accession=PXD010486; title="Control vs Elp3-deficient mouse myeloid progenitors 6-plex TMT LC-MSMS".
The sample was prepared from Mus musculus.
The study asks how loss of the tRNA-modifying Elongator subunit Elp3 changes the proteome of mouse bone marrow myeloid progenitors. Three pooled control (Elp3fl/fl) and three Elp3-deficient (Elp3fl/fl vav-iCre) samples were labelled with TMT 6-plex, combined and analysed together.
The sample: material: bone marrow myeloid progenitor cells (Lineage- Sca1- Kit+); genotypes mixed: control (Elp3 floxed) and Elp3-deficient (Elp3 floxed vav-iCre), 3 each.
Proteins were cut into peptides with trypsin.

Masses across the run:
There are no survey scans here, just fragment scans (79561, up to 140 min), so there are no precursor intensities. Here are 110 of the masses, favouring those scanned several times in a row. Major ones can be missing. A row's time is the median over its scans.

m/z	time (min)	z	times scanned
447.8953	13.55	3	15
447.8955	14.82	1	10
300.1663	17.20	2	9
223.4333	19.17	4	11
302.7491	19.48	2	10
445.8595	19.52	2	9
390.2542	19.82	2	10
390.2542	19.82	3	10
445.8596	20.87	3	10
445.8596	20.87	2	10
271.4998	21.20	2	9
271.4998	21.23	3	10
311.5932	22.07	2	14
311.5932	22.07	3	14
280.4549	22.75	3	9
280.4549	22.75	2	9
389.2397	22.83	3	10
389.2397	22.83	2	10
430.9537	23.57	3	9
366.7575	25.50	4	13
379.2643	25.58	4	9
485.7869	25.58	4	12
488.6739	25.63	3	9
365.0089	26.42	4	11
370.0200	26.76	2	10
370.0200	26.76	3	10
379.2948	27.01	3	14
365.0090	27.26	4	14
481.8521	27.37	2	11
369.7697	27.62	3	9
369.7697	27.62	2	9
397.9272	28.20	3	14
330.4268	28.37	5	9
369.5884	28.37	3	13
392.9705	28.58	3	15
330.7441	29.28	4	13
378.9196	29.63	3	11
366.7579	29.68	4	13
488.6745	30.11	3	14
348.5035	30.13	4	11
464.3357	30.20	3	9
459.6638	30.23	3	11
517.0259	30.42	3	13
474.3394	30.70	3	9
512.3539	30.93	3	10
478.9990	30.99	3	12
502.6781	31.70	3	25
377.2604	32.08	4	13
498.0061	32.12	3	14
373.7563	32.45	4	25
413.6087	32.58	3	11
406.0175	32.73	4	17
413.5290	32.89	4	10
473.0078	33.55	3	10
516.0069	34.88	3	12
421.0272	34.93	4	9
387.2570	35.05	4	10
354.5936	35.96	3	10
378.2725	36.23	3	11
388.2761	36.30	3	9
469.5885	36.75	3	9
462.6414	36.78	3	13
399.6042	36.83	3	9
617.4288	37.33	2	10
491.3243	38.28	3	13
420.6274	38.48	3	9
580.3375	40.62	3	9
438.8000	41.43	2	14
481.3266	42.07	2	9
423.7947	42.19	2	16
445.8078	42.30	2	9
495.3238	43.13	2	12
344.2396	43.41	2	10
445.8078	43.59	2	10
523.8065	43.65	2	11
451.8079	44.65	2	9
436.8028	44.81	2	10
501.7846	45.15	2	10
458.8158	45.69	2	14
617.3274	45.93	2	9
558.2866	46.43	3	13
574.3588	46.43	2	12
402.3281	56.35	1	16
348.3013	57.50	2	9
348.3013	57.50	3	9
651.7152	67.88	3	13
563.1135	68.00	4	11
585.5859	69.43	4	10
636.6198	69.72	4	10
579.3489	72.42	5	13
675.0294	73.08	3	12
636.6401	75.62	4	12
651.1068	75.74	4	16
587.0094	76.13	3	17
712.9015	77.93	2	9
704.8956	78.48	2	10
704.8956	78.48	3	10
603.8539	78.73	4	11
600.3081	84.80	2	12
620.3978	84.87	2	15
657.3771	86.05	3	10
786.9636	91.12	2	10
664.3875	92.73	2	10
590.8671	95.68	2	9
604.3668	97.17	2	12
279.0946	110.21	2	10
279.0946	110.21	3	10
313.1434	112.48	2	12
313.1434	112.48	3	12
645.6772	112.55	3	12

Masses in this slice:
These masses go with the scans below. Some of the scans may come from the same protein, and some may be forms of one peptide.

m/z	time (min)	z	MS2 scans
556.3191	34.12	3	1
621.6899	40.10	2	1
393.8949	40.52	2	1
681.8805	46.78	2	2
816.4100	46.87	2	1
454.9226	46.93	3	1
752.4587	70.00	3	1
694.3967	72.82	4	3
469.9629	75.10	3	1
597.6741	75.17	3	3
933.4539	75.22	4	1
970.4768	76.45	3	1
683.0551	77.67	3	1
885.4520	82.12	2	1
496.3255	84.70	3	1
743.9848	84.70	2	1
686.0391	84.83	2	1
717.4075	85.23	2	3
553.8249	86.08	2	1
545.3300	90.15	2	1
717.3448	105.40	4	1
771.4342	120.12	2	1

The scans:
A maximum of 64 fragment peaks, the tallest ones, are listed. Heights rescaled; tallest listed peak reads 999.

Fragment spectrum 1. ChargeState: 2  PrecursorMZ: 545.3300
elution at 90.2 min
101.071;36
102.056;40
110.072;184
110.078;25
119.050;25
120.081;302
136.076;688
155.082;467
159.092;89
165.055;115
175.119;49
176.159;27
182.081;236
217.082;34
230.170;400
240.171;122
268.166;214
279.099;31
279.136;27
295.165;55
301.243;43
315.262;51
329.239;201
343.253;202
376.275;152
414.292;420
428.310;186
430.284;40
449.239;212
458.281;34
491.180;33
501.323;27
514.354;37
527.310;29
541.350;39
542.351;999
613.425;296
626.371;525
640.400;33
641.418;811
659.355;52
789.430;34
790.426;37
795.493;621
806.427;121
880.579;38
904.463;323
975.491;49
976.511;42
Peak assignments: 182.081 y1 +Y, 295.165 y2 +L, 449.239 y4 +PG, 329.239 b1 +(tmt)-V, 428.310 b2 +V, 542.351 b3 +N, 641.418 b4 +V, 795.493 b6 +PG, 301.243 a1, 514.354 a3, 613.425 a4, 155.082 internal-PG, 268.166 internal-PGL, 136.076 Imm-Y, 230.170 intact tag
Best match: (tmt)-VVNVPGLY
Conf.: 99%

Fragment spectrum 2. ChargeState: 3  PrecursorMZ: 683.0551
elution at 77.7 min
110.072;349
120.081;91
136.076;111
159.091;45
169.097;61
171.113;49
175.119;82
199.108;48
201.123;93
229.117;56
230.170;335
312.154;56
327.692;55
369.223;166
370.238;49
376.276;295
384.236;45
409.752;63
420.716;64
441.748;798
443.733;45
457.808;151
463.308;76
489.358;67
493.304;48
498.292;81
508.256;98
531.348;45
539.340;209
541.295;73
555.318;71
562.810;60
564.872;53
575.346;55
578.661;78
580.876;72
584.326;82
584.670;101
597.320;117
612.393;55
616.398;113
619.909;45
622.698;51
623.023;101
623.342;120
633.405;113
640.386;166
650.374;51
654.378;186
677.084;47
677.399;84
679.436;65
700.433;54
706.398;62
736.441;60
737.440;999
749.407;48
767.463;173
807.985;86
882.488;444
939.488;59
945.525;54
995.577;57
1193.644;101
Peak assignments: 376.276 y1 +K(tmt), 539.340 y2 +Y, 640.386 y3 +T, 737.440 y4 +P, 369.223 y4^2+, 541.295 b3 +(tmt)-HSS, 654.378 b4 +L, 327.692 b4^2+, 767.463 b5 +I, 384.236 b5^2+, 882.488 b6 +D, 441.748 b6^2+, 995.577 b7 +I, 498.292 b7^2+, 562.810 b8^2+ +E, 409.752 y5-H2O^2+, 1193.644 b9-H2O, 597.320 b9-H2O^2+, 171.113 internal-PT-CO, 199.108 internal-PT, 201.123 internal-SL, 229.117 internal-ID, 110.072 Imm-H, 136.076 Imm-Y, 230.170 intact tag
Best match: (tmt)-HSSLIDIESVPTYK(tmt)
Conf.: 99%

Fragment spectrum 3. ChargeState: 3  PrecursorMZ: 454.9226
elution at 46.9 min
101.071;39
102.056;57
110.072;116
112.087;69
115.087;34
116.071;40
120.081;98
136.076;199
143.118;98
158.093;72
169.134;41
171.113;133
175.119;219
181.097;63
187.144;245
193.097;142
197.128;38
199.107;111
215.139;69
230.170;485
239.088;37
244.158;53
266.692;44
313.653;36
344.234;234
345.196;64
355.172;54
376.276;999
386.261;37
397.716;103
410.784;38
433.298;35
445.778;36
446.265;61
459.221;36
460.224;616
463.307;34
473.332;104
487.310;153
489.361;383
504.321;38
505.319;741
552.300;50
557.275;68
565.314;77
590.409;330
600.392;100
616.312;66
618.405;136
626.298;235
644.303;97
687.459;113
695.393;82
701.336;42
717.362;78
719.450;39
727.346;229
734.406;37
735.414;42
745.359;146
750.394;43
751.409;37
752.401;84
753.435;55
Peak assignments: 376.276 y1 +K(tmt), 505.319 y2 +E, 618.405 y3 +I, 719.450 y4 +T, 345.196 b1 +(tmt)-D, 460.224 b2 +D, 557.275 b3 +P, 644.303 b4 +S, 745.359 b5 +T, 487.310 y2-H2O, 244.158 y2-H2O^2+, 600.392 y3-H2O, 626.298 b4-H2O, 727.346 b5-H2O, 616.312 a4, 717.362 a5, 187.144 internal-TI-CO, 197.128 internal-TI-H2O, 215.139 internal-TI, 102.056 Imm-E, 230.170 intact tag
Best match: (tmt)-DDPSTIEK(tmt)
Conf.: 99%

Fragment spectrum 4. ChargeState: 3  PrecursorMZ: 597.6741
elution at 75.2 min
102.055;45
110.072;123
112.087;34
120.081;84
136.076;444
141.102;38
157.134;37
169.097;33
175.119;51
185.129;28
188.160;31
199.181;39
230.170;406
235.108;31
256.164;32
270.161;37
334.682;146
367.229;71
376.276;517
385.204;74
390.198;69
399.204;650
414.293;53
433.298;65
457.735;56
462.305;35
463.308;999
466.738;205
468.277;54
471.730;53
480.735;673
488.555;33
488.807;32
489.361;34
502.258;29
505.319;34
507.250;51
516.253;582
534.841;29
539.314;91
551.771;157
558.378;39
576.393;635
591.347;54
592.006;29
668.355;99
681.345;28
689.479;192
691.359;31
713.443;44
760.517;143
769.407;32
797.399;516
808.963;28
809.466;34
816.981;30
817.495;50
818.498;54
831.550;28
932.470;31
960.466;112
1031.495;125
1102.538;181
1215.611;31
Peak assignments: 376.276 y1 +K(tmt), 463.308 y2 +S, 576.393 y3 +L, 689.479 y4 +L, 760.517 y5 +A, 831.550 y6 +A, 367.229 b1 +(tmt)-H, 468.277 b2 +T, 539.314 b3 +A, 270.161 b3^2+, 668.355 b4 +E, 334.682 b4^2+, 797.399 b5 +E, 399.204 b5^2+, 960.466 b6 +Y, 480.735 b6^2+, 1031.495 b7 +A, 516.253 b7^2+, 1102.538 b8 +A, 551.771 b8^2+, 1215.611 b9 +L, 558.378 y3-H2O, 488.807 y7-H2O^2+, 390.198 b5-H2O^2+, 471.730 b6-H2O^2+, 507.250 b7-H2O^2+, 769.407 a5, 932.470 a6, 157.134 internal-AL-CO, 185.129 internal-AL, 235.108 internal-YA, 256.164 internal-AAL, 102.055 Imm-E, 110.072 Imm-H, 136.076 Imm-Y, 230.170 intact tag
Best match: (tmt)-HTAEEYAALLSK(tmt)
Conf.: 99%

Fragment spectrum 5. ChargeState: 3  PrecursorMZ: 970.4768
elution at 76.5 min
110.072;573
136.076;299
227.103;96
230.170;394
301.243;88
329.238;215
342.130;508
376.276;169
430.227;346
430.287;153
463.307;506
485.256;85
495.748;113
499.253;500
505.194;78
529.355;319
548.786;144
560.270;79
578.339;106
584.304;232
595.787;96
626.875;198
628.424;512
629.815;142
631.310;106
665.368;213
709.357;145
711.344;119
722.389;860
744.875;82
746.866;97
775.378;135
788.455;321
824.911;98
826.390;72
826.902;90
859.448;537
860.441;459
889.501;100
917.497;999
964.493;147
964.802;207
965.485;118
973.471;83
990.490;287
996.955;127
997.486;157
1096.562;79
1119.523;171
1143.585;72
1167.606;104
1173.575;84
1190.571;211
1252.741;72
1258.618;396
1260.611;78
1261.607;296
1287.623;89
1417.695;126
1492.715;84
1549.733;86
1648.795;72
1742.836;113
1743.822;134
Peak assignments: 376.276 y1 +K(tmt), 463.307 y2 +S, 578.339 y3 +D, 665.368 y4 +S, 722.389 y5 +G, 859.448 y6 +H, 430.227 y6^2+, 990.490 y7 +M, 495.748 y7^2+, 1119.523 y8 +E, 560.270 y8^2+, 1190.571 y9 +A, 595.787 y9^2+, 1261.607 y10 +A, 631.310 y10^2+, 1417.695 y12 +GV, 709.357 y12^2+, 744.875 y13^2+ +A, 996.955 y17^2+, 329.238 b1 +(tmt)-V, 430.287 b2 +T, 529.355 b3 +V, 628.424 b4 +V, 788.455 b5 +C(cam), 917.497 b6 +E, 1143.585 b8 +PE, 1258.618 b9 +D, 1492.715 b11 +YA, 1549.733 b12 +G, 973.471 y7-NH3, 301.243 a1, 889.501 a6, 964.802 parent-NH3^3+, 227.103 internal-EP, 342.130 internal-PED, 505.194 internal-PEDY, 110.072 Imm-H, 136.076 Imm-Y, 230.170 intact tag
Best match: (tmt)-VTVVC(cam)EPEDYAGVAAEMHGSDSK(tmt)
Conf.: 99%

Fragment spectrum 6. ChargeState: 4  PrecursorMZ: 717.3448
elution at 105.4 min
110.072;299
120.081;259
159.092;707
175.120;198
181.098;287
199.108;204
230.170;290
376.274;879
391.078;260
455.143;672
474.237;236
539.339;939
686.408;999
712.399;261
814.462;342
Peak assignments: no ion series assigned
Best match: unassigned

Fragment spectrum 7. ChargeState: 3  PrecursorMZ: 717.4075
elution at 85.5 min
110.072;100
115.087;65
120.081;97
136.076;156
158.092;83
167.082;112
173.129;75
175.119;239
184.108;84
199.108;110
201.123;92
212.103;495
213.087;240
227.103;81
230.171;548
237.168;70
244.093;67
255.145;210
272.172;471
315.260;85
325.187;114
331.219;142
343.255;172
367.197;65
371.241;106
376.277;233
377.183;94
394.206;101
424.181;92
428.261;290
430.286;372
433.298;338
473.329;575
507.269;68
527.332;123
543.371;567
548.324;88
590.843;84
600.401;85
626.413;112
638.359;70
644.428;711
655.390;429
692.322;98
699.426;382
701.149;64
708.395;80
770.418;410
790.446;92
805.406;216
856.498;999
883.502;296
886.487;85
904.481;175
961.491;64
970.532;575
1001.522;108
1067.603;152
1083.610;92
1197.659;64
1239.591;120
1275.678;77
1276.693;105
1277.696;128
Peak assignments: 175.119 y1 +R, 272.172 y2 +P, 371.241 y3 +V, 428.261 y4 +G, 527.332 y5 +V, 655.390 y6 +Q, 770.418 y7 +D, 883.502 y8 +I, 970.532 y9 +S, 1083.610 y10 +L, 1197.659 y11 +N, 331.219 b1 +(tmt)-T, 430.286 b2 +V, 543.371 b3 +I, 856.498 b6 +TPD, 1067.603 b8 +PN, 158.092 y1-NH3, 255.145 y2-NH3, 638.359 y6-NH3, 1276.693 y12-H2O, 1277.696 y12-NH3, 626.413 b4-H2O, 173.129 internal-LS-CO, 184.108 internal-PN-CO, 199.108 internal-TP, 201.123 internal-LS, 212.103 internal-PN, 213.087 internal-PD, 244.093 internal-DQ, 325.187 internal-PNL, 424.181 internal-PDPN, 230.171 intact tag
Best match: (tmt)-TVITPDPNLSIDQVGVPR
Conf.: 99%

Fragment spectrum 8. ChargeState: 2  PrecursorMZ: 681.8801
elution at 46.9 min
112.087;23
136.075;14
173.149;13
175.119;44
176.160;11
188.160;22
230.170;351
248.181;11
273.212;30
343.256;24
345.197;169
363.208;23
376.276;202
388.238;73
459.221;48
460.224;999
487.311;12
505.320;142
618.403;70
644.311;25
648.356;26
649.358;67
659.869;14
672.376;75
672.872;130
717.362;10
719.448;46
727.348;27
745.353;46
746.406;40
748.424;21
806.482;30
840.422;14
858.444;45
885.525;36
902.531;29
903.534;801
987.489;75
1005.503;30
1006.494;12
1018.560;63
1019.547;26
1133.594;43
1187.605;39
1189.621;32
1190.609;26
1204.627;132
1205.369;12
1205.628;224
The same neutral mass as scan 3, at another charge and at about the same time. Recurring here: that scan's b1, b2, b4, b5, y1, y2, y3 and y4.
Peak assignments: 376.276 y1 +K(tmt), 505.320 y2 +E, 618.403 y3 +I, 719.448 y4 +T, 806.482 y5 +S, 903.534 y6 +P, 1018.560 y7 +D, 345.197 b1 +(tmt)-D, 460.224 b2 +D, 644.311 b4 +PS, 745.353 b5 +T, 858.444 b6 +I, 987.489 b7 +E, 487.311 y2-H2O, 885.525 y6-H2O, 727.348 b5-H2O, 840.422 b6-H2O, 717.362 a5, 672.872 parent-H2O^2+, 230.170 intact tag
Best match: (tmt)-DDPSTIEK(tmt)
Conf.: 99%

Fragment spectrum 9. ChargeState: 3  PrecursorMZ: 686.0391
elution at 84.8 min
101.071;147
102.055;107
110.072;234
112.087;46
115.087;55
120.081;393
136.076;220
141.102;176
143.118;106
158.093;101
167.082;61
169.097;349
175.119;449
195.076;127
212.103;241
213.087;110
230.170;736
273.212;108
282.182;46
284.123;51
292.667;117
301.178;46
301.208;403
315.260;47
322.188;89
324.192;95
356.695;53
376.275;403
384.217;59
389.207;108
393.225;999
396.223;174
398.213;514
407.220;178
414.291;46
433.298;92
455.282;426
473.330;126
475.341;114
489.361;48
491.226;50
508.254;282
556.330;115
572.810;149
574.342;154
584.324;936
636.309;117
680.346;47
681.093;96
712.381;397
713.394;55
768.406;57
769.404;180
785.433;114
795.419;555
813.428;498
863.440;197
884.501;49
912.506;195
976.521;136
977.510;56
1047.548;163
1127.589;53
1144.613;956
Peak assignments: 175.119 y1 +R, 322.188 y2 +F, 393.225 y3 +A, 508.254 y4 +N(deam), 636.309 y5 +Q, 863.440 y7 +NL, 976.521 y8 +L, 1047.548 y9 +A, 1144.613 y10 +P, 572.810 y10^2+, 301.208 b1 +(tmt)-A, 455.282 b3 +PG, 584.324 b4 +E, 712.381 b5 +Q, 813.428 b6 +T, 912.506 b7 +V, 158.093 y1-NH3, 491.226 y4-NH3, 1127.589 y10-NH3, 795.419 b6-H2O, 273.212 a1, 556.330 a4, 785.433 a6, 884.501 a7, 141.102 internal-PA-CO, 169.097 internal-PA, 282.182 internal-PAL, 284.123 internal-PGE, 396.223 internal-PALN, 101.071 Imm-Q, 102.055 Imm-E, 112.087 Imm-R-NH3, 120.081 Imm-F, 230.170 intact tag
Best match: (tmt)-APGEQTVPALNLQN(deam)AFR
Conf.: 99%

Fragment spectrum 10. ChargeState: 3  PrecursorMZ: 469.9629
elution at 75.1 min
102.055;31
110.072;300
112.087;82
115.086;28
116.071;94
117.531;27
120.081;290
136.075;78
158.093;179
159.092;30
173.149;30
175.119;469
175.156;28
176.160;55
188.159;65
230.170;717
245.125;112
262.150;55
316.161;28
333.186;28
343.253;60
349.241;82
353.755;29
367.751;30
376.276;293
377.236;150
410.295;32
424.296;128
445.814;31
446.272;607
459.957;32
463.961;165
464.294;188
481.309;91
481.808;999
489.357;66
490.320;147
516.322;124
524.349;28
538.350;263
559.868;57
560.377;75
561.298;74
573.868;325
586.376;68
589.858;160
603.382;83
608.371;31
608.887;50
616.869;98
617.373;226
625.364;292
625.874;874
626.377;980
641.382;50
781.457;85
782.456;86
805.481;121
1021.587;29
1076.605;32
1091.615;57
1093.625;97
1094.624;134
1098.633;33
Peak assignments: 175.119 y1 +R, 262.150 y2 +S, 333.186 y3 +A, 446.272 y4 +L, 561.298 y5 +D, 516.322 y7^2+ +LK(tmt), 377.236 b1 +(tmt)-F, 490.320 b2 +L, 424.296 b3^2+ +K(tmt), 481.808 b4^2+ +D, 538.350 b5^2+ +L, 573.868 b6^2+ +A, 617.373 b7^2+ +S, 158.093 y1-NH3, 245.125 y2-NH3, 316.161 y3-NH3, 608.371 b7-H2O^2+, 349.241 a1, 463.961 parent-H2O^3+, 464.294 parent-NH3^3+, 586.376 internal-LK(tmt)D, 112.087 Imm-R-NH3, 120.081 Imm-F, 230.170 intact tag
Best match: (tmt)-FLK(tmt)DLASR
Conf.: 99%

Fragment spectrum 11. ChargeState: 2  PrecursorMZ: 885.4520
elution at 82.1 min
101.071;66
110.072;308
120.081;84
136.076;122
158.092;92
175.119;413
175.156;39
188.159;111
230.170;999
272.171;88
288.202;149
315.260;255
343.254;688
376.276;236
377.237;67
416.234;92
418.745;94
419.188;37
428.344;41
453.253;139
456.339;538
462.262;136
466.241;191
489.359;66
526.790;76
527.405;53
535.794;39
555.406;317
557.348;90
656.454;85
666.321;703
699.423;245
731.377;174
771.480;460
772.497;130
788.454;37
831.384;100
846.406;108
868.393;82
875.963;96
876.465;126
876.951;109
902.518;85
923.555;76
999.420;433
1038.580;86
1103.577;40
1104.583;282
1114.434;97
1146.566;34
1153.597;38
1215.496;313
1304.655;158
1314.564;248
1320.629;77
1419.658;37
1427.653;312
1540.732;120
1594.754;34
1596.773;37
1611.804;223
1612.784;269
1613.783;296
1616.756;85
Peak assignments: 175.119 y1 +R, 466.241 y3 +QY, 666.321 y5 +AE, 999.420 y8 +MSD, 1215.496 y10 +TD, 1314.564 y11 +V, 1427.653 y12 +L, 343.254 b1 +(tmt)-L, 456.339 b2 +L, 555.406 b3 +V, 656.454 b4 +T, 771.480 b5 +D, 902.518 b6 +M, 1104.583 b8 +SD, 1304.655 b10 +AE, 158.092 y1-NH3, 315.260 a1, 428.344 a2, 101.071 Imm-Q, 136.076 Imm-Y, 230.170 intact tag
Best match: (tmt)-LLVTDMSDAEQYR
Conf.: 99%

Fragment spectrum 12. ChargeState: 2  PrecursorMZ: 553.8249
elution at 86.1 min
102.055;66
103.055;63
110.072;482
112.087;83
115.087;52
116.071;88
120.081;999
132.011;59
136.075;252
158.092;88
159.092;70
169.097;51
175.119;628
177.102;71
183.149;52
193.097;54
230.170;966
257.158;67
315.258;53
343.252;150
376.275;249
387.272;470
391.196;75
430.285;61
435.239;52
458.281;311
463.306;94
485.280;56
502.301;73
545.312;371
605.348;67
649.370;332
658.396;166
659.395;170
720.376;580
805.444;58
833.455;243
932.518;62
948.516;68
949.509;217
Peak assignments: 175.119 y1 +R, 387.272 y3 +LV, 502.301 y4 +N(deam), 649.370 y5 +F, 343.252 b1 +(tmt)-L, 458.281 b2 +D, 605.348 b3 +F, 720.376 b4 +N(deam), 833.455 b5 +L, 932.518 b6 +V, 158.092 y1-NH3, 257.158 y2-NH3, 485.280 y4-NH3, 315.258 a1, 430.285 a2, 545.312 parent-NH3^2+, 112.087 Imm-R-NH3, 120.081 Imm-F, 230.170 intact tag
Best match: (tmt)-LDFN(deam)LVR
Conf.: 99%

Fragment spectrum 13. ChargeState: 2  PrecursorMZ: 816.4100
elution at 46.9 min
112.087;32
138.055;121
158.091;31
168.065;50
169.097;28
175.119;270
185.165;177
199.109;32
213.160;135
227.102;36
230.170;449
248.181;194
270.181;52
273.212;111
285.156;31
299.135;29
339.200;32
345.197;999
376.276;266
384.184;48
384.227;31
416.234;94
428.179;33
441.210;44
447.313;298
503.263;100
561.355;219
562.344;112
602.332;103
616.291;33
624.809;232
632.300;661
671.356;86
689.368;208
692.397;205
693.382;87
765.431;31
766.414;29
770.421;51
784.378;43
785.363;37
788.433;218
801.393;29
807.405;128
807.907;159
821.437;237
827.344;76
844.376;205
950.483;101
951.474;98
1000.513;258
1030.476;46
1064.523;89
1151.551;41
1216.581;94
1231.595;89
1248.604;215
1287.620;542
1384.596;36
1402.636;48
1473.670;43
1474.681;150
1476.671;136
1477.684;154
Peak assignments: 376.276 y1 +K(tmt), 447.313 y2 +A, 561.355 y3 +N, 692.397 y4 +M, 821.437 y5 +E, 950.483 y6 +E, 1064.523 y7 +N, 1151.551 y8 +S, 1248.604 y9 +P, 624.809 y9^2+, 213.160 b2 +VL, 270.181 b3 +G, 384.227 b4 +N, 616.291 y9-NH3^2+, 1402.636 y11-NH3, 185.165 a2, 807.405 parent-H2O^2+, 807.907 parent-NH3^2+, 285.156 internal-LGN, 299.135 internal-NPS, 428.179 internal-PSNE, 230.170 intact tag
Best match: VLGNPSNEEMNAK(tmt)
Conf.: 90%

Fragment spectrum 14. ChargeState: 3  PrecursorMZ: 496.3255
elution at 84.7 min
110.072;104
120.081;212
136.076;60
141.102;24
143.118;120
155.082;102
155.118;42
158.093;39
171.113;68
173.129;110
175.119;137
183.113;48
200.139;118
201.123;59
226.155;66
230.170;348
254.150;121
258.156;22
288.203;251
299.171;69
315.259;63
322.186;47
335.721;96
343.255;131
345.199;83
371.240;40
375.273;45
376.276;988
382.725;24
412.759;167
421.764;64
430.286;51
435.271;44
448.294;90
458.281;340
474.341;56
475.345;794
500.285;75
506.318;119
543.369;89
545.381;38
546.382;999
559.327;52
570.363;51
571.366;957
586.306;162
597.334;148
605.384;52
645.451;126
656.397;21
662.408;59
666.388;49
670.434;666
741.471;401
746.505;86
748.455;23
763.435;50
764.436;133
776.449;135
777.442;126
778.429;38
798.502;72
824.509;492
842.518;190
Peak assignments: 376.276 y1 +K(tmt), 475.345 y2 +V, 546.382 y3 +A, 645.451 y4 +V, 746.505 y5 +T, 345.199 b1 +(tmt)-D, 458.281 b2 +L, 571.366 b3 +I, 670.434 b4 +V, 741.471 b5 +A, 842.518 b6 +T, 824.509 b6-H2O, 430.286 a2, 543.369 a3, 143.118 internal-VA-CO, 171.113 internal-VA, 173.129 internal-TV-CO, 183.113 internal-TV-H2O, 201.123 internal-TV, 230.170 intact tag
Best match: (tmt)-DLIVATVAVK(tmt)
Conf.: 99%

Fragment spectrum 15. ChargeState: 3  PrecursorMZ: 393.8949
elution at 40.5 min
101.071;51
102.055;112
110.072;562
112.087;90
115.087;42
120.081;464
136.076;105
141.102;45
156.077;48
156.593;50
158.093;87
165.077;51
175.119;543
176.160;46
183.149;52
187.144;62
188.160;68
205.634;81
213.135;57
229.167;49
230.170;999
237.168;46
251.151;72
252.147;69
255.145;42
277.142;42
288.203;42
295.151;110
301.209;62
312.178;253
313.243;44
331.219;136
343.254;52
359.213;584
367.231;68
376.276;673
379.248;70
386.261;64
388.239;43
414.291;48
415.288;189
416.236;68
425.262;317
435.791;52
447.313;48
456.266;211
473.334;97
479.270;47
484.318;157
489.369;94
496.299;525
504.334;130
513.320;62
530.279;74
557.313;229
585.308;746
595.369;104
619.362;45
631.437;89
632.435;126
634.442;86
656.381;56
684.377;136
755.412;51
Peak assignments: 175.119 y1 +R, 312.178 y2 +H, 156.593 y2^2+, 425.262 y3 +I, 213.135 y3^2+, 496.299 y4 +A, 595.369 y5 +V, 359.213 b1 +(tmt)-E, 456.266 b2 +P, 585.308 b3 +E, 684.377 b4 +V, 755.412 b5 +A, 158.093 y1-NH3, 295.151 y2-NH3, 479.270 y4-NH3, 331.219 a1, 557.313 a3, 656.381 a4, 251.151 internal-IH, 102.055 Imm-E, 110.072 Imm-H, 112.087 Imm-R-NH3, 230.170 intact tag
Best match: (tmt)-EPEVAIHR
Conf.: 95%

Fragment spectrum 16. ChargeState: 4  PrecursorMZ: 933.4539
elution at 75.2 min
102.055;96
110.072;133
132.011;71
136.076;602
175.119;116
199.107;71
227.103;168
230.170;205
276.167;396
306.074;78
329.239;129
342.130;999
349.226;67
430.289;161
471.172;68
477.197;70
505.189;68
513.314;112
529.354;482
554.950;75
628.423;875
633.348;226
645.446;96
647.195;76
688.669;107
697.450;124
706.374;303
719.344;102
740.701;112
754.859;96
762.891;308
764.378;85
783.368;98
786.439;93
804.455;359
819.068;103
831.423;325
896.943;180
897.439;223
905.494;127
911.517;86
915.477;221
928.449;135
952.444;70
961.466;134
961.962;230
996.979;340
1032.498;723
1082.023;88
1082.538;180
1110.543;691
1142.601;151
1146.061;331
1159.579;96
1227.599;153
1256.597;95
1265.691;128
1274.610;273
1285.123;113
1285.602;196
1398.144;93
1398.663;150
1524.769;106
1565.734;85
Peak assignments: 175.119 y1 +R, 276.167 y2 +T, 706.374 y6, 1265.691 y9 +SK(tmt)D, 633.348 y9^2+, 1524.769 y12 +GSD, 762.891 y12^2+, 831.423 y13^2+ +H, 896.943 y14^2+ +M, 961.466 y15^2+ +E, 996.979 y16^2+ +A, 1032.498 y17^2+ +A, 688.669 y17^3+, 1082.023 y18^2+ +V, 1110.543 y19^2+ +G, 740.701 y19^3+, 1146.061 y20^2+ +A, 764.378 y20^3+, 1227.599 y21^2+ +Y, 1285.123 y22^2+ +D, 329.239 b1 +(tmt)-V, 430.289 b2 +T, 529.354 b3 +V, 628.423 b4 +V, 1159.579 b8, 1274.610 b9 +D, 1565.734 b12 +YAG, 952.444 y15-H2O^2+, 1256.597 b9-H2O, 928.449 parent-NH3^4+, 102.055 Imm-E, 110.072 Imm-H, 136.076 Imm-Y, 230.170 intact tag, 897.439 y14^2+ isotope, 961.962 y15^2+ isotope
Best match: (tmt)-VTVVC(cam)EP(ox)EDYAGVAAEMHGSDSK(tmt)DTSLETR via the M+3 peak
Conf.: 99%

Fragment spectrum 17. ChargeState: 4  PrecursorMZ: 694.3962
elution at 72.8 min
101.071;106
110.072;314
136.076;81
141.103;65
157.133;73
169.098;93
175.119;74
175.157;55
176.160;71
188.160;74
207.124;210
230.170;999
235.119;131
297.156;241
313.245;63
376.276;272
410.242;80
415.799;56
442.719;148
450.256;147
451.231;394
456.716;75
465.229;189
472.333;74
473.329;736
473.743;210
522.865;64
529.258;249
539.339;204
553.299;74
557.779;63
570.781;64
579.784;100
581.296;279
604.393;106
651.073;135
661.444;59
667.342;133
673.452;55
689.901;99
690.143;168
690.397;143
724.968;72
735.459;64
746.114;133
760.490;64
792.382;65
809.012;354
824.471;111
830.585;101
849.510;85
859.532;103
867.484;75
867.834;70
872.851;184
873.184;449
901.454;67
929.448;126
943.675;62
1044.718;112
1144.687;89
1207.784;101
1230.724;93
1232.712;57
Peak assignments: 376.276 y1 +K(tmt), 473.329 y2 +P, 830.585 y3 +K(tmt), 415.799 y3^2+, 943.675 y4 +L, 472.333 y4^2+, 1044.718 y5 +T, 522.865 y5^2+, 1207.784 y6 +Y, 604.393 y6^2+, 724.968 y8^2+ +QL, 760.490 y9^2+ +A, 809.012 y10^2+ +P, 859.532 y11^2+ +T, 450.256 b2 +(tmt)-YG, 581.296 b3 +M, 792.382 b5 +NP, 929.448 b6 +H, 465.229 b6^2+, 529.258 b7^2+ +Q, 579.784 b8^2+ +T, 456.716 b6-NH3^2+, 570.781 b8-H2O^2+, 553.299 a3, 901.454 a6, 689.901 parent-H2O^4+, 690.143 parent-NH3^4+, 141.103 internal-PA-CO, 169.098 internal-PA, 207.124 internal-PH-CO, 235.119 internal-PH, 297.156 internal-PAQ, 410.242 internal-PAQL, 735.459 internal-YTLK(tmt), 101.071 Imm-Q, 110.072 Imm-H, 136.076 Imm-Y, 230.170 intact tag, 690.397 parent-NH3^4+ isotope
Best match: (tmt)-YGMNPHQTPAQLYTLK(tmt)PK(tmt)
Conf.: 99%

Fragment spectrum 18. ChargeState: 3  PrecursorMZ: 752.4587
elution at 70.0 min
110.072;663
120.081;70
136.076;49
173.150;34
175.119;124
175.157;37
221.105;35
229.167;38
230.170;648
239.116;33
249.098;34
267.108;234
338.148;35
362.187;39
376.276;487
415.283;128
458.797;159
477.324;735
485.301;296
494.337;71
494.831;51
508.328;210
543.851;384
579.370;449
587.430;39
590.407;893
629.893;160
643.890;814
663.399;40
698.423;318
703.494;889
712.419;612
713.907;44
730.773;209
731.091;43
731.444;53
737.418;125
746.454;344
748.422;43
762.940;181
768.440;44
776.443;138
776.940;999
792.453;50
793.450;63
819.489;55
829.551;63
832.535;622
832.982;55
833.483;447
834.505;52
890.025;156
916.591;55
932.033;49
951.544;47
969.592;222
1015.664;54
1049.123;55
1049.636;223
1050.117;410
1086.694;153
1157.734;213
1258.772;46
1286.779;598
Peak assignments: 376.276 y1 +K(tmt), 477.324 y2 +T, 590.407 y3 +L, 703.494 y4 +I, 832.535 y5 +E, 969.592 y6 +H, 485.301 y6^2+, 713.907 y11^2+, 587.430 b1 +(tmt)-K(tmt), 829.551 b3 +LE, 415.283 b3^2+, 916.591 b4 +S, 458.797 b4^2+, 1015.664 b5 +V, 508.328 b5^2+, 1086.694 b6 +A, 543.851 b6^2+, 1157.734 b7 +A, 579.370 b7^2+, 1286.779 b8 +E, 643.890 b8^2+, 712.419 b9^2+ +H, 776.940 b10^2+ +E, 833.483 b11^2+ +I, 890.025 b12^2+ +L, 932.033 b13-NH3^2+, 1258.772 a8, 746.454 parent-H2O^3+, 239.116 internal-EH-CO, 249.098 internal-EH-H2O, 267.108 internal-EH, 338.148 internal-AEH, 110.072 Imm-H, 230.170 intact tag
Best match: (tmt)-K(tmt)LESVAAEHEILTK(tmt)
Conf.: 99%

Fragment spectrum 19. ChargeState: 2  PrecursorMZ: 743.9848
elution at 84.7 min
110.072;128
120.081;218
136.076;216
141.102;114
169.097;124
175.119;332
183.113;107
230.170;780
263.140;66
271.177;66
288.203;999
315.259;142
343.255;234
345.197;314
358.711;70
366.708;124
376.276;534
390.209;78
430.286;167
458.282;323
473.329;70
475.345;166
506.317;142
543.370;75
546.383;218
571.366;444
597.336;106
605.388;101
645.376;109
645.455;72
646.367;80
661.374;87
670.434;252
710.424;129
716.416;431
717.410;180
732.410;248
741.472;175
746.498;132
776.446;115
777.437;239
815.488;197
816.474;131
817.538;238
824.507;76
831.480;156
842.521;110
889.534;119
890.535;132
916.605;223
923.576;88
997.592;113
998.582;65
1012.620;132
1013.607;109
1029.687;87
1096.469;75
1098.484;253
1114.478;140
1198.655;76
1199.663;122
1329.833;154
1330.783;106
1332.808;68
The same neutral mass as scan 14, in a different charge state and at about the same time. Shared peaks include that scan's b4, b5, b6, y1, y2, y3, y4 and y5.
Peak assignments: 376.276 y1 +K(tmt), 475.345 y2 +V, 546.383 y3 +A, 645.455 y4 +V, 746.498 y5 +T, 817.538 y6 +A, 916.605 y7 +V, 1029.687 y8 +I, 345.197 b1 +(tmt)-D, 458.282 b2 +L, 571.366 b3 +I, 670.434 b4 +V, 741.472 b5 +A, 842.521 b6 +T, 1012.620 b8 +VA, 824.507 b6-H2O, 923.576 b7-H2O, 430.286 a2, 543.370 a3, 230.170 intact tag
Best match: (tmt)-DLIVATVAVK(tmt)
Conf.: 99%

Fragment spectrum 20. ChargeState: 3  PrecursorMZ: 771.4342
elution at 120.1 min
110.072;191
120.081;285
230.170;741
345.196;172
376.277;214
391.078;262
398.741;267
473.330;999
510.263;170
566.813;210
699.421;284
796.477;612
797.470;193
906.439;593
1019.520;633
Peak assignments: 376.277 y1 +K(tmt), 473.330 y2 +P, 699.421 y4 +PE, 796.477 y5 +P, 398.741 y5^2+, 345.196 b1 +(tmt)-N(deam), 906.439 b6, 1019.520 b7 +I, 120.081 Imm-F, 230.170 intact tag
Best match: (tmt)-N(deam)VFDEAILAALEPPEPK(tmt)
Conf.: 90%

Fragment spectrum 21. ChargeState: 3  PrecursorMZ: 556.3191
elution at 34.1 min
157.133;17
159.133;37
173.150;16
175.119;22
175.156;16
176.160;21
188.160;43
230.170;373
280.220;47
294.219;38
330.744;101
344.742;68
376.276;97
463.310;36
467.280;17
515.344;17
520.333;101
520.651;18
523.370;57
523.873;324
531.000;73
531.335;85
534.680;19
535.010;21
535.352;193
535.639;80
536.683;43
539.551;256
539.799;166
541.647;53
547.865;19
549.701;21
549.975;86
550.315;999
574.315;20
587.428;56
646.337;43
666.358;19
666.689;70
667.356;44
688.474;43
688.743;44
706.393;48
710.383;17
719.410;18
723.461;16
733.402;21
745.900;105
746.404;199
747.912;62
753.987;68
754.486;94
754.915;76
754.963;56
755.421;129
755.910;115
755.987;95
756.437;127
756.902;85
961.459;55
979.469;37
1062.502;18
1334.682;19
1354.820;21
Peak assignments: 376.276 y1 +K(tmt), 463.310 y2 +S, 520.333 y3 +G, 706.393 y5 +GE, 979.469 y7 +P(ox)C(cam), 587.428 b1 +(tmt)-K(tmt), 294.219 b1^2+, 688.474 b2 +T, 344.742 b2^2+, 574.315 b6^2+, 646.337 b8^2+ +GS, 961.459 y7-H2O, 1062.502 y8-H2O, 550.315 parent-H2O^3+, 230.170 intact tag
Best match: (tmt)-K(tmt)TP(ox)C(cam)GEGSK(tmt)
Conf.: 90%

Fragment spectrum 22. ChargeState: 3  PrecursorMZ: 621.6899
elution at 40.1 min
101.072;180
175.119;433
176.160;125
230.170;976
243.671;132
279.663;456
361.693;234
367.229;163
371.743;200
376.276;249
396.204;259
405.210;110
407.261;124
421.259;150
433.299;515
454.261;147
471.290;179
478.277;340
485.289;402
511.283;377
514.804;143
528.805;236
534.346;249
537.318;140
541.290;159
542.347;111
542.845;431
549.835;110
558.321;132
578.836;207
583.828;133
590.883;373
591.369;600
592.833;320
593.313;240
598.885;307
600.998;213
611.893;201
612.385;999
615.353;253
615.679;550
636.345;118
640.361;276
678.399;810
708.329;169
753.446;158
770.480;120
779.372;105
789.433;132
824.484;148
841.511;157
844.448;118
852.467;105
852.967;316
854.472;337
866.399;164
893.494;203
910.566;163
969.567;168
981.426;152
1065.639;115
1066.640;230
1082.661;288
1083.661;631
Peak assignments: no ion series assigned
Best match: no confident match
Several fragments fit a peptide of similar m/z: (tmt)-GRDVIAQSQSGTGK(tmt) (3+), giving 376.276 y1, 433.299 y2, 534.346 y3, 558.321 b3, 591.369 y4, 678.399 y5, 841.511 b6, 893.494 y7, 969.567 b7

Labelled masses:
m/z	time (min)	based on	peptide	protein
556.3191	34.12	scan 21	(tmt)-K(tmt)TP(ox)C(cam)GEGSK(tmt)	Rps20
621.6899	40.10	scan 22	unknown	-
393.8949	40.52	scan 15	(tmt)-EPEVAIHR	Rps20
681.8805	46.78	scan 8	(tmt)-DDPSTIEK(tmt)	Cdc42
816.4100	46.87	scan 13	VLGNPSNEEMNAK(tmt)	Myl1 (or a close relative)
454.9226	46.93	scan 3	(tmt)-DDPSTIEK(tmt)	Cdc42
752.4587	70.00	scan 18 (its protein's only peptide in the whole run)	(tmt)-K(tmt)LESVAAEHEILTK(tmt)	Cip2a (rests on one peptide)
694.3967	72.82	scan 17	(tmt)-YGMNPHQTPAQLYTLK(tmt)PK(tmt)	Atic
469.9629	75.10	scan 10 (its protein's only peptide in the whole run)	(tmt)-FLK(tmt)DLASR	Apex1 (rests on one peptide)
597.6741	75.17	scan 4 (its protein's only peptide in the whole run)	(tmt)-HTAEEYAALLSK(tmt)	Nmral1 (rests on one peptide)
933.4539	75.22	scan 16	(tmt)-VTVVC(cam)EP(ox)EDYAGVAAEMHGSDSK(tmt)DTSLETR via the M+3 peak	Atic
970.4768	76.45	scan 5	(tmt)-VTVVC(cam)EPEDYAGVAAEMHGSDSK(tmt)	Atic
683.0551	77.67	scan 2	(tmt)-HSSLIDIESVPTYK(tmt)	Rasgrp2
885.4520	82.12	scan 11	(tmt)-LLVTDMSDAEQYR	Hat1
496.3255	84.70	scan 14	(tmt)-DLIVATVAVK(tmt)	Atic
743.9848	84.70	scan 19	(tmt)-DLIVATVAVK(tmt)	Atic
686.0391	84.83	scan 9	(tmt)-APGEQTVPALNLQN(deam)AFR	Supt16h
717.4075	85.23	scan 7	(tmt)-TVITPDPNLSIDQVGVPR	Polr2a
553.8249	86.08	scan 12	(tmt)-LDFN(deam)LVR	Atic
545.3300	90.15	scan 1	(tmt)-VVNVPGLY	Fdxr
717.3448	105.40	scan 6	unknown	-
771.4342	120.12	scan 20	(tmt)-N(deam)VFDEAILAALEPPEPK(tmt)	Cdc42

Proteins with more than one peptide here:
- Scans 3, 8 and 20: 2 peptides of Cell division control protein 42 homolog (Cdc42, P60766). These scans cover residues 121-128 and 167-183 of its 191 residues.
- Scans 5, 12, 14, 16, 17 and 19: 5 peptides of Bifunctional purine biosynthesis protein ATIC (Atic, Q9CWJ9). These scans cover residues 91-97, 142-171, 208-225 and 417-426 of its 592 residues.
- Scans 15 and 21: 2 peptides of Small ribosomal subunit protein uS10 (Rps20, P60867). These scans cover residues 12-19 and 67-75 of its 119 residues.